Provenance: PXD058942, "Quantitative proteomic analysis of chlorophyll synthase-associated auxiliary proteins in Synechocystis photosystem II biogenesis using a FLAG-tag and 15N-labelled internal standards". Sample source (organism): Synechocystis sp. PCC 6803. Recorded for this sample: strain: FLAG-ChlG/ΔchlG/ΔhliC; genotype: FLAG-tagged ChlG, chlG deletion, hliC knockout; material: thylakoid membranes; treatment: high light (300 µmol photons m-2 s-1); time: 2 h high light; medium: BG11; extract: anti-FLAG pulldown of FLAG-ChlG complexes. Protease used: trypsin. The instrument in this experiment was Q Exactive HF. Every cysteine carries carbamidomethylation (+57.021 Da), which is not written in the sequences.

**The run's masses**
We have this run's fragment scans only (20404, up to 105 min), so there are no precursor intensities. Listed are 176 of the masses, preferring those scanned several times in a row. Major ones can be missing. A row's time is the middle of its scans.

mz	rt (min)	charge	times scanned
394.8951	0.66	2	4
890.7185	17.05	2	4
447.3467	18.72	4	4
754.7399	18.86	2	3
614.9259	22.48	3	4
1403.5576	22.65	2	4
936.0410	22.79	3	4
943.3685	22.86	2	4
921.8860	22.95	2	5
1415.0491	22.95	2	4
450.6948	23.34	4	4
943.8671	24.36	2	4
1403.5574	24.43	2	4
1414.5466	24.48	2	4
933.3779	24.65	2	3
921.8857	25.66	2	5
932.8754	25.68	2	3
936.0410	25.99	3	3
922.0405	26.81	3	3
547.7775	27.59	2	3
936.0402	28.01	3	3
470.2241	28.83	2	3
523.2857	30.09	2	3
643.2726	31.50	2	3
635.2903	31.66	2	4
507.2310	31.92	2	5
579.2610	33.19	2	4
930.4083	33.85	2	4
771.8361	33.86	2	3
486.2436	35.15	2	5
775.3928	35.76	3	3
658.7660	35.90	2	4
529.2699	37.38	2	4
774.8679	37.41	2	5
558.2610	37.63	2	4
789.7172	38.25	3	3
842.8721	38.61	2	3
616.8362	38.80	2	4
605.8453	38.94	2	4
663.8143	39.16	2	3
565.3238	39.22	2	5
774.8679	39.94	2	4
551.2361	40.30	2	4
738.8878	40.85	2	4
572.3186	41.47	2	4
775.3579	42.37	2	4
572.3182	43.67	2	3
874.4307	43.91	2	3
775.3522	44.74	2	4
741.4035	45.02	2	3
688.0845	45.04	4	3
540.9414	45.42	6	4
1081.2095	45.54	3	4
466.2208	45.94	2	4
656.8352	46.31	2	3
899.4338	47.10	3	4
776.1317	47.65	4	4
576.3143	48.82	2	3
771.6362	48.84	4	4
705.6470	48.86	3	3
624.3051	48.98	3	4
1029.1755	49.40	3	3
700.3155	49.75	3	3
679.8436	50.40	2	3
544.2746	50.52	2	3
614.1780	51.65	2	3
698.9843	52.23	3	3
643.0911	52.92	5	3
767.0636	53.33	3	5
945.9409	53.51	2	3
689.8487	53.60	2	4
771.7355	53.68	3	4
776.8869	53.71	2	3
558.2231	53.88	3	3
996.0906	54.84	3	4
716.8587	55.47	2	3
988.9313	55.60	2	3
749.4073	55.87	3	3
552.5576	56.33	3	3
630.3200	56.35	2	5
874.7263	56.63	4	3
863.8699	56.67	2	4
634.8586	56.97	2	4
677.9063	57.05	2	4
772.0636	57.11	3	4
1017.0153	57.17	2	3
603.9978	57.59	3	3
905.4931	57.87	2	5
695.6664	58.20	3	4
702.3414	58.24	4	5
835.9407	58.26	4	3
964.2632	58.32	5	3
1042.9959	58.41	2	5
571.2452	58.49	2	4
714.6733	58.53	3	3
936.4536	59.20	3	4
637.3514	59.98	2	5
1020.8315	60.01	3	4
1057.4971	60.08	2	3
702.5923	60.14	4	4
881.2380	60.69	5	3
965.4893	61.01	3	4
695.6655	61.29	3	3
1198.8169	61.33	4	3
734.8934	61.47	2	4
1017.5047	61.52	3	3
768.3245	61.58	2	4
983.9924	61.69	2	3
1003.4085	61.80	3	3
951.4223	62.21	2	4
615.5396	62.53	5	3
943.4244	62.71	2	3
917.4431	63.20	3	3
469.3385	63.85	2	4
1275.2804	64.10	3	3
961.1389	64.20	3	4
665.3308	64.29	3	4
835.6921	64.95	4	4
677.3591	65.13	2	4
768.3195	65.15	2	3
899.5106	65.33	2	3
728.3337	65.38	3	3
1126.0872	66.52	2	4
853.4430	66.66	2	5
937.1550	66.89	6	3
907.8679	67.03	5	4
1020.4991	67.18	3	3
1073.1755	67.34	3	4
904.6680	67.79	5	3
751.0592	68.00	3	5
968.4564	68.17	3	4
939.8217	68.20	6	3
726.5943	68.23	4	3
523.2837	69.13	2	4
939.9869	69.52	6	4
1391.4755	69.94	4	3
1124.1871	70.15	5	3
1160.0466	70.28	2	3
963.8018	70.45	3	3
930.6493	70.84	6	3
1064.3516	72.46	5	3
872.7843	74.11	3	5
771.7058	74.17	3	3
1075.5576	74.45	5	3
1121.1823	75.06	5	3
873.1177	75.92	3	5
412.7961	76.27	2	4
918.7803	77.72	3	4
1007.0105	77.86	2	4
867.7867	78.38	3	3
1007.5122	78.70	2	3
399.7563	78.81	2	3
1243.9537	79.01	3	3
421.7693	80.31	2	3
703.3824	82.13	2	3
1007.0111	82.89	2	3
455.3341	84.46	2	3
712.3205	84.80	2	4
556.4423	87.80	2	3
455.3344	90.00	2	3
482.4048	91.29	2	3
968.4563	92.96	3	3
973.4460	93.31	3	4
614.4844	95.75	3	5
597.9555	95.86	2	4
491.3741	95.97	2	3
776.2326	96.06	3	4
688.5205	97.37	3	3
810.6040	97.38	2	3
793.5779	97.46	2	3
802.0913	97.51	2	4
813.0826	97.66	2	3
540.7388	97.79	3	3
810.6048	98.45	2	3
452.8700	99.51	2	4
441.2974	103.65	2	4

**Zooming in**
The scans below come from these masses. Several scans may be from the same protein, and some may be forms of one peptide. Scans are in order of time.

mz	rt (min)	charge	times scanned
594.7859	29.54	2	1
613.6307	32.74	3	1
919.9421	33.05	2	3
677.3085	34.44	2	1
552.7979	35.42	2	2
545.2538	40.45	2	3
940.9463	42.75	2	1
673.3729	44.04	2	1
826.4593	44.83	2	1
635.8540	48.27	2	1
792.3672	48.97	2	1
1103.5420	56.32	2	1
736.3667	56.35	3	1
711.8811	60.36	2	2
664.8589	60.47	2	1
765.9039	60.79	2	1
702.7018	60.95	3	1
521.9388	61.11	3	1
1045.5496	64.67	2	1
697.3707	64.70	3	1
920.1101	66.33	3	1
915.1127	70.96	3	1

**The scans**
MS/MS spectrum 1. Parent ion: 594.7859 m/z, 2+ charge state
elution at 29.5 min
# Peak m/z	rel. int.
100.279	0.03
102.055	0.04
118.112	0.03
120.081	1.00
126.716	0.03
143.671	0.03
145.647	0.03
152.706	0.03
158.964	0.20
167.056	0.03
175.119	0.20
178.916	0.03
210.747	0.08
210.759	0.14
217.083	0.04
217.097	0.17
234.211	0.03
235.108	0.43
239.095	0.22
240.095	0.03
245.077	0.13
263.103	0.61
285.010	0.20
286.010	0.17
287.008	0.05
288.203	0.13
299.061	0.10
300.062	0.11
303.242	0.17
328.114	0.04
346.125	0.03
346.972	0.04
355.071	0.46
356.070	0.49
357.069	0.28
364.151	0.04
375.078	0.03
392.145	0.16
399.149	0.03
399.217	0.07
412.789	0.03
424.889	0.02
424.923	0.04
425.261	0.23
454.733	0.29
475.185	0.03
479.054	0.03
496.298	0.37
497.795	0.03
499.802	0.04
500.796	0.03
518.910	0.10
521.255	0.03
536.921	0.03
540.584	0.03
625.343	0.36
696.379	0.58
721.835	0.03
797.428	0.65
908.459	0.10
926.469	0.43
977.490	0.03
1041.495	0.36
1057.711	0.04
Suggested sequence: FDETAEAHIR - 99%
Peak identities:
y1 175.119
y2 288.203
y3 425.261
y4 496.298
y5 625.343
y6 696.379
y7 797.428
y7++ 399.217
y8 926.469
y9 1041.495
y9++ 521.255
b2 263.103
b3 392.145
y8-H2O 908.459
y8-H2O++ 454.733
b4-H2O 475.185
a2 235.108
a3 364.151
internal DE-CO 217.083
internal DE 245.077
internal DET-H2O 328.114
internal DET 346.125
Imm-E 102.055
Imm-F 120.081

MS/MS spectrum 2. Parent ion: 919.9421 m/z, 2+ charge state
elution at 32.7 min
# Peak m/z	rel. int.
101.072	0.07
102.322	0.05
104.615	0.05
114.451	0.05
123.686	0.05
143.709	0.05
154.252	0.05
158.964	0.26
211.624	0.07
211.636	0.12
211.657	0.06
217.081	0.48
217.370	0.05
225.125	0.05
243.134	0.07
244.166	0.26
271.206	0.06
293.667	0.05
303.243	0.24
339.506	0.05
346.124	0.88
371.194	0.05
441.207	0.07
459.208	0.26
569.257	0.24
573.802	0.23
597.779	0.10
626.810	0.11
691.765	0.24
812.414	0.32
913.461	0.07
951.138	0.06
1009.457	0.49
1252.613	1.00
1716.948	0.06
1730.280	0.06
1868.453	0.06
Suggested sequence: SEELQPNQTPVQEDPK - 90%
Peak identities:
y2 244.166
y7 812.414
y8 913.461
y11 1252.613
y11++ 626.810
b2 217.081
b3 346.124
b4 459.208
b5-H2O 569.257
b9-H2O 1009.457
internal EL-H2O 225.125
internal EL 243.134
internal ELQ 371.194
internal PNQT 441.207
Imm-Q 101.072

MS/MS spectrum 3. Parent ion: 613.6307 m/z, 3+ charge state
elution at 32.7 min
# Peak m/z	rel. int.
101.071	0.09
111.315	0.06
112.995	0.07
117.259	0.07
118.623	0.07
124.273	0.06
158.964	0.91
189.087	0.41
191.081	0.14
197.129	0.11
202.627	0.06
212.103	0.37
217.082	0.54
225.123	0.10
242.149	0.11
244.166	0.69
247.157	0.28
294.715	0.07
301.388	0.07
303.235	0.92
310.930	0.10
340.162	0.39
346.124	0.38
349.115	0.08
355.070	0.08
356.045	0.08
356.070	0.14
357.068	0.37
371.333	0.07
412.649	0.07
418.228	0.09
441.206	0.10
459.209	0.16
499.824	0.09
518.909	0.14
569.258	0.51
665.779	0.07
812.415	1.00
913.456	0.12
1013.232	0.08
Same neutral mass as scan 2, at another charge and at about the same time. Recurring here: that scan's b2, b3, b4, y2, y7 and y8.
Suggested sequence: SEELQPNQTPVQEDPK - 90%
Peak identities:
y2 244.166
y7 812.415
y8 913.456
b2 217.082
b3 346.124
b4 459.209
b5-H2O 569.258
a2 189.087
internal PV 197.129
internal PN 212.103
internal LQ 242.149
internal QPN 340.162
internal PNQT 441.206
Imm-Q 101.071

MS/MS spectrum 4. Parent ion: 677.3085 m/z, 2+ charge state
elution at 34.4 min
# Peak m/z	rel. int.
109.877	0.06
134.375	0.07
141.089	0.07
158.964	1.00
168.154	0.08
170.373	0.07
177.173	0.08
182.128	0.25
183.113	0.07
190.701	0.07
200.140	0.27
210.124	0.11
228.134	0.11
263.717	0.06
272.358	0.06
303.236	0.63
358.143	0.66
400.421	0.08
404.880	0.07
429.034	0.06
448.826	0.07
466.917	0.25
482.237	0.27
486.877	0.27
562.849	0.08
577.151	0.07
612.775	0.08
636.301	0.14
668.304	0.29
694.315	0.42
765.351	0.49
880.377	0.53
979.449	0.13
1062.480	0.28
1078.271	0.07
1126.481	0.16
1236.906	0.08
Suggested sequence: QVM[+15.9949]VDAPDYSGR - 99%
Peak identities:
y4 482.237
y6 694.315
y7 765.351
y8 880.377
y9 979.449
y10 1126.481
b2 228.134
y10-CH4SO 1062.480
b2-H2O 210.124
b3-NH3 358.143
a2 200.140
parent-H2O++ 668.304

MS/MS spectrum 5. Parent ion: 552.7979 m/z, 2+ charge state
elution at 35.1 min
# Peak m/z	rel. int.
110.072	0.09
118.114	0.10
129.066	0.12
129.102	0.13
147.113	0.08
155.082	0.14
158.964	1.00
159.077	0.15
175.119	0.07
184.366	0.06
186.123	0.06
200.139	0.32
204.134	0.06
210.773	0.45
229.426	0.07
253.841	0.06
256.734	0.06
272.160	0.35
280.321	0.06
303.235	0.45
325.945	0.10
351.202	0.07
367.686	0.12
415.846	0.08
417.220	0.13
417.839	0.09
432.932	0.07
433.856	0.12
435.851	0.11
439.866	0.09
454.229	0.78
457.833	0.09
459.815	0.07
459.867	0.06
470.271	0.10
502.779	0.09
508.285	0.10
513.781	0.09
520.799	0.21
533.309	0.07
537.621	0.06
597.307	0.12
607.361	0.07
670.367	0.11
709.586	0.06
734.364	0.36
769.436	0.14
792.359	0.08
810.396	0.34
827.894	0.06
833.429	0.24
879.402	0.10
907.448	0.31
Suggested sequence: TGIVHVM[+15.9949]FGK - 99%
Peak identities:
y1 147.113
y2 204.134
y3 351.202
y5 597.307
y6 734.364
y6++ 367.686
y7 833.429
y7++ 417.220
b2 159.077
b3 272.160
b5 508.285
b6 607.361
y1-H2O 129.102
y2-H2O 186.123
y5-CH4SO 533.309
y6-CH4SO 670.367
y7-CH4SO 769.436
parent-CH4SO++ 520.799
Imm-H 110.072

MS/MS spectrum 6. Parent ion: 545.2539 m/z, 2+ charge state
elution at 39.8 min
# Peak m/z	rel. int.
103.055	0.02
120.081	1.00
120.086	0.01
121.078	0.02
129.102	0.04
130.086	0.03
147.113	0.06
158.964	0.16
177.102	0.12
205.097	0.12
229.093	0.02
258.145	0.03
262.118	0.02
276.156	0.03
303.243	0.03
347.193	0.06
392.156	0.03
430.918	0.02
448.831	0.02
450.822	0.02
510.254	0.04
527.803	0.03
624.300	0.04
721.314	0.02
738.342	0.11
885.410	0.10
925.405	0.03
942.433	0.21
Suggested sequence: FGFNNYAEK - 99%
Peak identities:
y1 147.113
y2 276.156
y3 347.193
y4 510.254
y5 624.300
y6 738.342
y7 885.410
y8 942.433
b2 205.097
y1-H2O 129.102
y1-NH3 130.086
y2-H2O 258.145
y6-NH3 721.314
y8-NH3 925.405
a2 177.102
internal NN 229.093
internal FN 262.118
internal NNY 392.156
Imm-F 120.081

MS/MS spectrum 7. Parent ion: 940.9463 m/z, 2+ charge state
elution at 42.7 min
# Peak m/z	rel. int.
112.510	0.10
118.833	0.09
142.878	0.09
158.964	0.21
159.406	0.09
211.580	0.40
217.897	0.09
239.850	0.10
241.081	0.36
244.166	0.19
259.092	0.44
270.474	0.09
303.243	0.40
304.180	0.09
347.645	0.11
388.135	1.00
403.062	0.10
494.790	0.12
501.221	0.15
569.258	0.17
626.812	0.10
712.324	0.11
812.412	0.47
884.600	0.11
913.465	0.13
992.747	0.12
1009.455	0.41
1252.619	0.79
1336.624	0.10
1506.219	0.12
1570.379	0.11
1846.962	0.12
Compared with scan 3, the neutral mass is about 42.01 Da heavier. The peaks in common include that scan's y2, y7 and y8. Shifted by that mass: scan 3's b2 to 259.092, b3 to 388.135, b4 to 501.221.
Suggested sequence: [+42.0106]-SEELQPNQTPVQEDPK - 90%
Peak identities:
y2 244.166
y7 812.412
y8 913.465
y11 1252.619
y11++ 626.812
b2 259.092
b3 388.135
b4 501.221
b2-H2O 241.081
internal PVQED 569.258

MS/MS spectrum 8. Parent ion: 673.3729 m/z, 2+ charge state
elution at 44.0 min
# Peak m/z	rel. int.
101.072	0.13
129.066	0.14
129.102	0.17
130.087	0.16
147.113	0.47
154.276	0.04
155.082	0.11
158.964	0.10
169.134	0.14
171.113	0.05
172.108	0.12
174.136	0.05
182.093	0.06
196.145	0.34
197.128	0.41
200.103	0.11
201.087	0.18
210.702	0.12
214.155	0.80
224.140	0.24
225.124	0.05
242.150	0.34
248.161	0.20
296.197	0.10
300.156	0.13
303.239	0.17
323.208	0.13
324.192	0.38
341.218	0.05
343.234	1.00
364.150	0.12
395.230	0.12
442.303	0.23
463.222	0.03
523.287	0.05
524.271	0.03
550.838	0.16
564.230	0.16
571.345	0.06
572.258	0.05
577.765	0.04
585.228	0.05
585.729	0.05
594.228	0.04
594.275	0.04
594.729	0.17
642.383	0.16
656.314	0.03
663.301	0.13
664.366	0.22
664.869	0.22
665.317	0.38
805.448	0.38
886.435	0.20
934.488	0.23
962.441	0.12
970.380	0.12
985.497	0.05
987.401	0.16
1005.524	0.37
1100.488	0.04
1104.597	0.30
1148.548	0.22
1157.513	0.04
Suggested sequence: QIVAEYAEVPVK - 99%
Peak identities:
y1 147.113
y3 343.234
y4 442.303
y5 571.345
y6 642.383
y7 805.448
y8 934.488
y9 1005.524
y10 1104.597
b2 242.150
b3 341.218
y1-H2O 129.102
y1-NH3 130.087
b2-H2O 224.140
b2-NH3 225.124
b3-H2O 323.208
b3-NH3 324.192
b4-NH3 395.230
b5-H2O 523.287
b5-NH3 524.271
b8-H2O 886.435
b9-H2O 985.497
a1 101.072
a2 214.155
parent-H2O++ 664.366
internal VP-CO 169.134
internal VA 171.113
internal VP 197.128
internal AE 201.087
internal VPV 296.197
internal VAE 300.156
internal AEY 364.150
internal VAEY 463.222
parent-H2O++ isotope 664.869

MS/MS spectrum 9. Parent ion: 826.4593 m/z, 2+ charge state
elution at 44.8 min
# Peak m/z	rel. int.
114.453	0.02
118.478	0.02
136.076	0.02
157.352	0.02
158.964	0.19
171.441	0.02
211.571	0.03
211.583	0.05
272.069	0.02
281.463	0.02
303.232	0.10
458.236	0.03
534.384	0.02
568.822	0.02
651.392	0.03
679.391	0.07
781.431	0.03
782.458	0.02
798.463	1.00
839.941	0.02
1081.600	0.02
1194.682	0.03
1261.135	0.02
Suggested sequence: SRVDLPTNAPELIAR - 60%; else something unlisted - 40%
Peak identities:
y10 1081.600
y11 1194.682
b4 458.236

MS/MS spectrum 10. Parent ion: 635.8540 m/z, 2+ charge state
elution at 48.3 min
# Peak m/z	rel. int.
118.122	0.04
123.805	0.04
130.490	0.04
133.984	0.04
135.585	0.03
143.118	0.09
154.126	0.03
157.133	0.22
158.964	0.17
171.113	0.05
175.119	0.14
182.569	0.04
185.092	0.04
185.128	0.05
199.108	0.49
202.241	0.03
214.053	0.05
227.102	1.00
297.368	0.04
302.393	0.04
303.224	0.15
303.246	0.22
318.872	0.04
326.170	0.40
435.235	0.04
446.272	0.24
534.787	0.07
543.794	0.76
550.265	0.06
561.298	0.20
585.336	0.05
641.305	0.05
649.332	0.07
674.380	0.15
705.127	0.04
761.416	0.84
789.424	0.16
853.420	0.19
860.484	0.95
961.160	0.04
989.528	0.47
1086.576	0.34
Suggested sequence: LAPEVSIDSIAR - 99%
Peak identities:
y1 175.119
y4 446.272
y5 561.298
y6 674.380
y7 761.416
y8 860.484
y9 989.528
y10 1086.576
y10++ 543.794
b2 185.128
y10-H2O++ 534.787
a2 157.133
internal PE-CO 199.108
internal PE 227.102
internal PEV 326.170

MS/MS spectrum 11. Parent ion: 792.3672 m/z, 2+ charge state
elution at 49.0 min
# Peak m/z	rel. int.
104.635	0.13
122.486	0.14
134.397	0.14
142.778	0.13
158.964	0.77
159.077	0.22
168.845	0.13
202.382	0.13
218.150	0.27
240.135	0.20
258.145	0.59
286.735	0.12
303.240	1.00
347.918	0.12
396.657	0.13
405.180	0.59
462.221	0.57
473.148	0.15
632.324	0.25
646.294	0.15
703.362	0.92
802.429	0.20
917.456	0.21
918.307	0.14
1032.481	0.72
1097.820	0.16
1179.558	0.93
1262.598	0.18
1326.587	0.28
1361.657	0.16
Suggested sequence: TGVM[+15.9949]FDDVAGIDEAK - 99%
Peak identities:
y2 218.150
y4 462.221
y6 632.324
y7 703.362
y8 802.429
y9 917.456
y10 1032.481
y11 1179.558
y12 1326.587
b2 159.077
b3 258.145
b4 405.180
y12-CH4SO 1262.598
y13-CH4SO 1361.657
b3-H2O 240.135

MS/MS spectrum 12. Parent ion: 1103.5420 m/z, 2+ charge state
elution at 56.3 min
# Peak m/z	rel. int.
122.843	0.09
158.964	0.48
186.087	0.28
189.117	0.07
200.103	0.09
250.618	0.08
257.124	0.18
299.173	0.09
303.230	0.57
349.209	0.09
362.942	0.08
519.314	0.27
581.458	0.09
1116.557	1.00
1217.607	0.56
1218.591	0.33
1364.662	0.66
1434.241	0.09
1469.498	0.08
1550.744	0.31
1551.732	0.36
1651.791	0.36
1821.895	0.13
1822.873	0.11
Suggested sequence: GQAQGLTWFTPNEEQGLTTK - 99%
Peak identities:
y3 349.209
y5 519.314
y10 1116.557
y11 1217.607
y12 1364.662
y13 1550.744
y14 1651.791
y16 1821.895
b2 186.087
b3 257.124
internal QA 200.103
internal QGL 299.173

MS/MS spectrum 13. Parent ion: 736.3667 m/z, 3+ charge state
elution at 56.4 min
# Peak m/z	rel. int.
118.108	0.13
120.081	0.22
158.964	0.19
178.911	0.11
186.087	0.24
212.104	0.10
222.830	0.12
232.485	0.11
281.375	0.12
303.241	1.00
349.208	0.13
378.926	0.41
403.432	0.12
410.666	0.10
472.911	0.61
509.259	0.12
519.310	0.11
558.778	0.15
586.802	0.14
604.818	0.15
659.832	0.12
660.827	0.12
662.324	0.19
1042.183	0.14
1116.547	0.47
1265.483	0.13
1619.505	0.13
Suggested sequence: GQAQGLTWFTPNEEQGLTTK selected as M+1 - 60%; else something unlisted - 40%
Peak identities:
y3 349.208
y5 519.310
y10 1116.547
y10++ 558.778
b2 186.087
Imm-F 120.081

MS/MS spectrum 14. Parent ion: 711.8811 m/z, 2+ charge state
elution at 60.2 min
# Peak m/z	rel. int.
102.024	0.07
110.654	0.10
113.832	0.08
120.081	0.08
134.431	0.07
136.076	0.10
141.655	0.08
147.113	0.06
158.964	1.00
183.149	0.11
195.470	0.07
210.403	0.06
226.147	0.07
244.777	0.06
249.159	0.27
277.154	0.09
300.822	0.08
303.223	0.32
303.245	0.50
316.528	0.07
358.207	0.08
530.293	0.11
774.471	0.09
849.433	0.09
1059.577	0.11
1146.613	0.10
Suggested sequence: LYSPLEAM[+15.9949]ELLK - 90%
Peak identities:
y1 147.113
y7 849.433
y9 1059.577
y9++ 530.293
y10 1146.613
b2 277.154
a2 249.159
Imm-Y 136.076

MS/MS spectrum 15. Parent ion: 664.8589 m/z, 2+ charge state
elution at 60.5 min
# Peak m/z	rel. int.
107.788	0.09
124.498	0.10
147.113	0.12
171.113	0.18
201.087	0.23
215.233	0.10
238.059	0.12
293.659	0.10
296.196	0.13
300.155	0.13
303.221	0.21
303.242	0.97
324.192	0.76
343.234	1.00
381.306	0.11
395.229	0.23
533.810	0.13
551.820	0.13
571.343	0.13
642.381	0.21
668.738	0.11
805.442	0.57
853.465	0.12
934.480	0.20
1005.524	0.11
Compared with scan 8, the neutral mass is about 17.03 Da lighter. The peaks in common include that scan's y1, y3, y5, y6, y7, y8 and y9. Moved by the same mass: that scan's b3 to 324.192.
Suggested sequence: [-17.0265]-QIVAEYAEVPVK - 99%
Peak identities:
y1 147.113
y3 343.234
y5 571.343
y6 642.381
y7 805.442
y8 934.480
y9 1005.524
b3 324.192
b4 395.229
a3 296.196
internal VA 171.113
internal AE 201.087
internal VAE 300.155

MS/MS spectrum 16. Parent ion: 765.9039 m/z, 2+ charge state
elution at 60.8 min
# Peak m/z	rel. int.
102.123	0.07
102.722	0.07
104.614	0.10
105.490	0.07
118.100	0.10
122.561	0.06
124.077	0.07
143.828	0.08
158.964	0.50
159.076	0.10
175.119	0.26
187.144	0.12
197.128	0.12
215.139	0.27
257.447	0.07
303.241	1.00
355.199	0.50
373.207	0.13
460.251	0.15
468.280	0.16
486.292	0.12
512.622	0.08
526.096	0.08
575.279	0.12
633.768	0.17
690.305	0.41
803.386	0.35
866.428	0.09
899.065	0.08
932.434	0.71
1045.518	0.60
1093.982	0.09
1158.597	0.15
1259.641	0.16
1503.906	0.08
Suggested sequence: SAITLLEIDDAVDR - 99%
Peak identities:
y1 175.119
y4 460.251
y5 575.279
y6 690.305
y7 803.386
y8 932.434
y9 1045.518
y10 1158.597
y11 1259.641
b2 159.076
b4 373.207
b5 486.292
b4-H2O 355.199
b5-H2O 468.280
internal IT-CO 187.144
internal IT-H2O 197.128
internal IT 215.139

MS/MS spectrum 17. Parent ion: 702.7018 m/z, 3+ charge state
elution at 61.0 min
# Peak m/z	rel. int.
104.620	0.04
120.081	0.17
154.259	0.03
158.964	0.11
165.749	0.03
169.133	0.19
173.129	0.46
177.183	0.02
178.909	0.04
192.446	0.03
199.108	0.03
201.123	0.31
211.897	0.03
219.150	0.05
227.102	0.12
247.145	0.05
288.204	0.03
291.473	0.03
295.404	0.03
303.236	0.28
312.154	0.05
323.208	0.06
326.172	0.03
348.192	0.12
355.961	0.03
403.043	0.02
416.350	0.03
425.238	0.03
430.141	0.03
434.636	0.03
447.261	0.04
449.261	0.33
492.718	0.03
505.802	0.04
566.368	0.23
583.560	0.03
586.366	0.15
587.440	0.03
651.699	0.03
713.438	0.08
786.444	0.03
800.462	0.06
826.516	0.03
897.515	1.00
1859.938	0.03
Suggested sequence: TVFVSSSM[+15.9949]GPSIPVDINALR - 90%
Peak identities:
y2 288.204
y5 586.366
y7 800.462
y8 897.515
y8++ 449.261
y9++ 505.802
b2 201.123
b3 348.192
b4 447.261
a2 173.129
internal VF-CO 219.150
internal VF 247.145
internal PVD 312.154
internal IPVD 425.238
Imm-F 120.081

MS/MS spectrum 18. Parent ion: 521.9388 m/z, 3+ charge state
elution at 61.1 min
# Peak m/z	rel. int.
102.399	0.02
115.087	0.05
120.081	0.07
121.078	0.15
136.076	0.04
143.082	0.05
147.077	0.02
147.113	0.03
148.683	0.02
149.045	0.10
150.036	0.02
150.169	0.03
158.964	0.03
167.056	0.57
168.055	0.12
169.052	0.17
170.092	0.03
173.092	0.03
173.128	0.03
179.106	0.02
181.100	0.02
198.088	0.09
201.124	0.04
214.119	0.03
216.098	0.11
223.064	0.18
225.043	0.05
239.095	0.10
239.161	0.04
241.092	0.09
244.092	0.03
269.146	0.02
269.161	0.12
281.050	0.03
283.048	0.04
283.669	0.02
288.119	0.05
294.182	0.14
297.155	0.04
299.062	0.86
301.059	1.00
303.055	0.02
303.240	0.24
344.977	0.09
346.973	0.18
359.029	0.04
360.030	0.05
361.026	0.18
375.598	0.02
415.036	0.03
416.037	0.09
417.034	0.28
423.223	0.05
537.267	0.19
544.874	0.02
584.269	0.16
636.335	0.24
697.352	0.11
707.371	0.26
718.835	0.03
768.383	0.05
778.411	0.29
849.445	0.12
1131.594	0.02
Suggested sequence: GGTVTADLAAAVNEFK - 99%
Peak identities:
y1 147.113
y2 294.182
y3 423.223
y4 537.267
y5 636.335
y6 707.371
y7 778.411
y8 849.445
b3 216.098
b3-H2O 198.088
b4-H2O 297.155
b7-H2O 584.269
b8-H2O 697.352
b9-H2O 768.383
internal AAA 214.119
internal TAD 288.119
Imm-F 120.081

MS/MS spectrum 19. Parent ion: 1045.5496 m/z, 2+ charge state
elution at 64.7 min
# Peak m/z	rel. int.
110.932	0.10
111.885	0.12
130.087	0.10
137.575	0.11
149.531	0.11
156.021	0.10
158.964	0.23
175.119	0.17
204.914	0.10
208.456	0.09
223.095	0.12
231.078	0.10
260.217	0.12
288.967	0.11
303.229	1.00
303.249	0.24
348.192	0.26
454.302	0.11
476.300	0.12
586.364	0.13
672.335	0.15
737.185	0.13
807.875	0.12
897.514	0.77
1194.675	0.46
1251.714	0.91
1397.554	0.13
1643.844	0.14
Against scan 17, the neutral mass is about 16.00 Da lighter. Recurring here: scan 17's b3, y5 and y8.
Suggested sequence: TVFVSSSMGPSIPVDINALR - 90%
Peak identities:
y1 175.119
y5 586.364
y8 897.514
y11 1194.675
y12 1251.714
y16 1643.844
b3 348.192

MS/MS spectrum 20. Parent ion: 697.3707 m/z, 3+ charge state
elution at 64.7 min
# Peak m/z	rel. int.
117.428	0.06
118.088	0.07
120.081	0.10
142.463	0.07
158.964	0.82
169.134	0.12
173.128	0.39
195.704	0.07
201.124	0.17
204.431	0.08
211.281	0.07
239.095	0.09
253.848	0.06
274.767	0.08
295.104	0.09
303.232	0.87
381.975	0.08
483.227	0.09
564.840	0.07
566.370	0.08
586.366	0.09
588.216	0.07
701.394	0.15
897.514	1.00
Against scan 17, the neutral mass is about 15.99 Da lighter. Recurring here: scan 17's b2, y5 and y8.
Suggested sequence: TVFVSSSMGPSIPVDINALR - 60%; else something unlisted - 40%
Peak identities:
y5 586.366
y6 701.394
y8 897.514
b2 201.124
a2 173.128
Imm-F 120.081

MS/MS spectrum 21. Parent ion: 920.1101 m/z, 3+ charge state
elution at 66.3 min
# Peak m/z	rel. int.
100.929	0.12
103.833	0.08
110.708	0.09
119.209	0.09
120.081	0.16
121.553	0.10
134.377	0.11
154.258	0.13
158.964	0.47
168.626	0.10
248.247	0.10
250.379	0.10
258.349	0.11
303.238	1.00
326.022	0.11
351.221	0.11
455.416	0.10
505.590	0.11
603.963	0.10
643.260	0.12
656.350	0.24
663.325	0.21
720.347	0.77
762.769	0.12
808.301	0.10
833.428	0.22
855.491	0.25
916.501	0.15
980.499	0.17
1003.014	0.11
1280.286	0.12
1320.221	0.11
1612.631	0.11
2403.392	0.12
Suggested sequence: FGM[+15.9949]SNLGPISLESSGGEVFLGGGLM[+15.9949]NR - 60%; else something unlisted - 40%
Peak identities:
y6 663.325
y7 720.347
y8 833.428
y9 980.499
y7-CH4SO 656.350
y9-CH4SO 916.501
Imm-F 120.081

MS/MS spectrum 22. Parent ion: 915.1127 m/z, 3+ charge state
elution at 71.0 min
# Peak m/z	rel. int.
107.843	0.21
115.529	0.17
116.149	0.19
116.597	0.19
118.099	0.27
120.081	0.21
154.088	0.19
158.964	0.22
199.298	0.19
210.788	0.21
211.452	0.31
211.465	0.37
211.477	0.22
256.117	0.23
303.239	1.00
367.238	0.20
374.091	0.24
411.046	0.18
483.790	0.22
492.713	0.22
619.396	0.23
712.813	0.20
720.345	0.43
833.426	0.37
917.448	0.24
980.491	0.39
Suggested sequence: FGMSNLGPISLESSGGEVFLGGGLM[+15.9949]NR selected as M+1 - 60%; else something unlisted - 40%
Peak identities:
y7 720.345
y8 833.426
y9 980.491
b9 917.448
Imm-F 120.081

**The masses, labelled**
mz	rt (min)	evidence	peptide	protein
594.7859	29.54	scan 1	FDETAEAHIR	rplA
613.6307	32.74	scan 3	SEELQPNQTPVQEDPK	hliD
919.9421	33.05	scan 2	SEELQPNQTPVQEDPK	hliD
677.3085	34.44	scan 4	QVM[+15.9949]VDAPDYSGR	ftsH2
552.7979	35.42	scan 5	TGIVHVM[+15.9949]FGK	rplA
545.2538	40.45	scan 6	FGFNNYAEK	hliD
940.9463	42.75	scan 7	[+42.0106]-SEELQPNQTPVQEDPK	hliD
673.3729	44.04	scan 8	QIVAEYAEVPVK	ftsH2
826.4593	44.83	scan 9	SRVDLPTNAPELIAR (uncertain)	ftsH2, if the peptide is right
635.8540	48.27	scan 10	LAPEVSIDSIAR	ftsH2
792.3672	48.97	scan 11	TGVM[+15.9949]FDDVAGIDEAK	ftsH2
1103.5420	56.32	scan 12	GQAQGLTWFTPNEEQGLTTK	ftsH2
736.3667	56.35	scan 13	GQAQGLTWFTPNEEQGLTTK selected as M+1 (uncertain)	ftsH2, if the peptide is right
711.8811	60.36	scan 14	LYSPLEAM[+15.9949]ELLK	rplA
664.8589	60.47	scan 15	[-17.0265]-QIVAEYAEVPVK	ftsH2
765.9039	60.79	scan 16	SAITLLEIDDAVDR	ftsH2
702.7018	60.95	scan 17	TVFVSSSM[+15.9949]GPSIPVDINALR	rplA
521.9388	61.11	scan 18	GGTVTADLAAAVNEFK	rplA
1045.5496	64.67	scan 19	TVFVSSSMGPSIPVDINALR	rplA
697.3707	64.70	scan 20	TVFVSSSMGPSIPVDINALR (uncertain)	rplA, if the peptide is right
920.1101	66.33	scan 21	FGM[+15.9949]SNLGPISLESSGGEVFLGGGLM[+15.9949]NR (uncertain)	ftsH2, if the peptide is right
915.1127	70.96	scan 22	FGMSNLGPISLESSGGEVFLGGGLM[+15.9949]NR selected as M+1 (uncertain)	ftsH2, if the peptide is right

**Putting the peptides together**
- Scans 1, 5, 14, 17, 18 and 19: 5 peptides of Large ribosomal subunit protein uL1 (rplA, P36236). These scans cover residues 21-32, 39-48, 143-158, 169-178 and 212-231 of its 238 residues. Scan 20 may belong here too.
- Scans 2, 3, 6 and 7: 2 peptides of High light-inducible protein HliD (hliD, P72932). These scans cover residues 2-26 of its 57 residues.
- Scans 4, 8, 10, 11, 12, 15 and 16: 6 peptides of ATP-dependent zinc metalloprotease FtsH 2 (ftsH2, Q55700). These scans cover residues 167-181, 336-347, 360-371, 398-411, 459-478 and 609-620 of its 627 residues. Scans 9, 13, 21 and 22 may belong here too.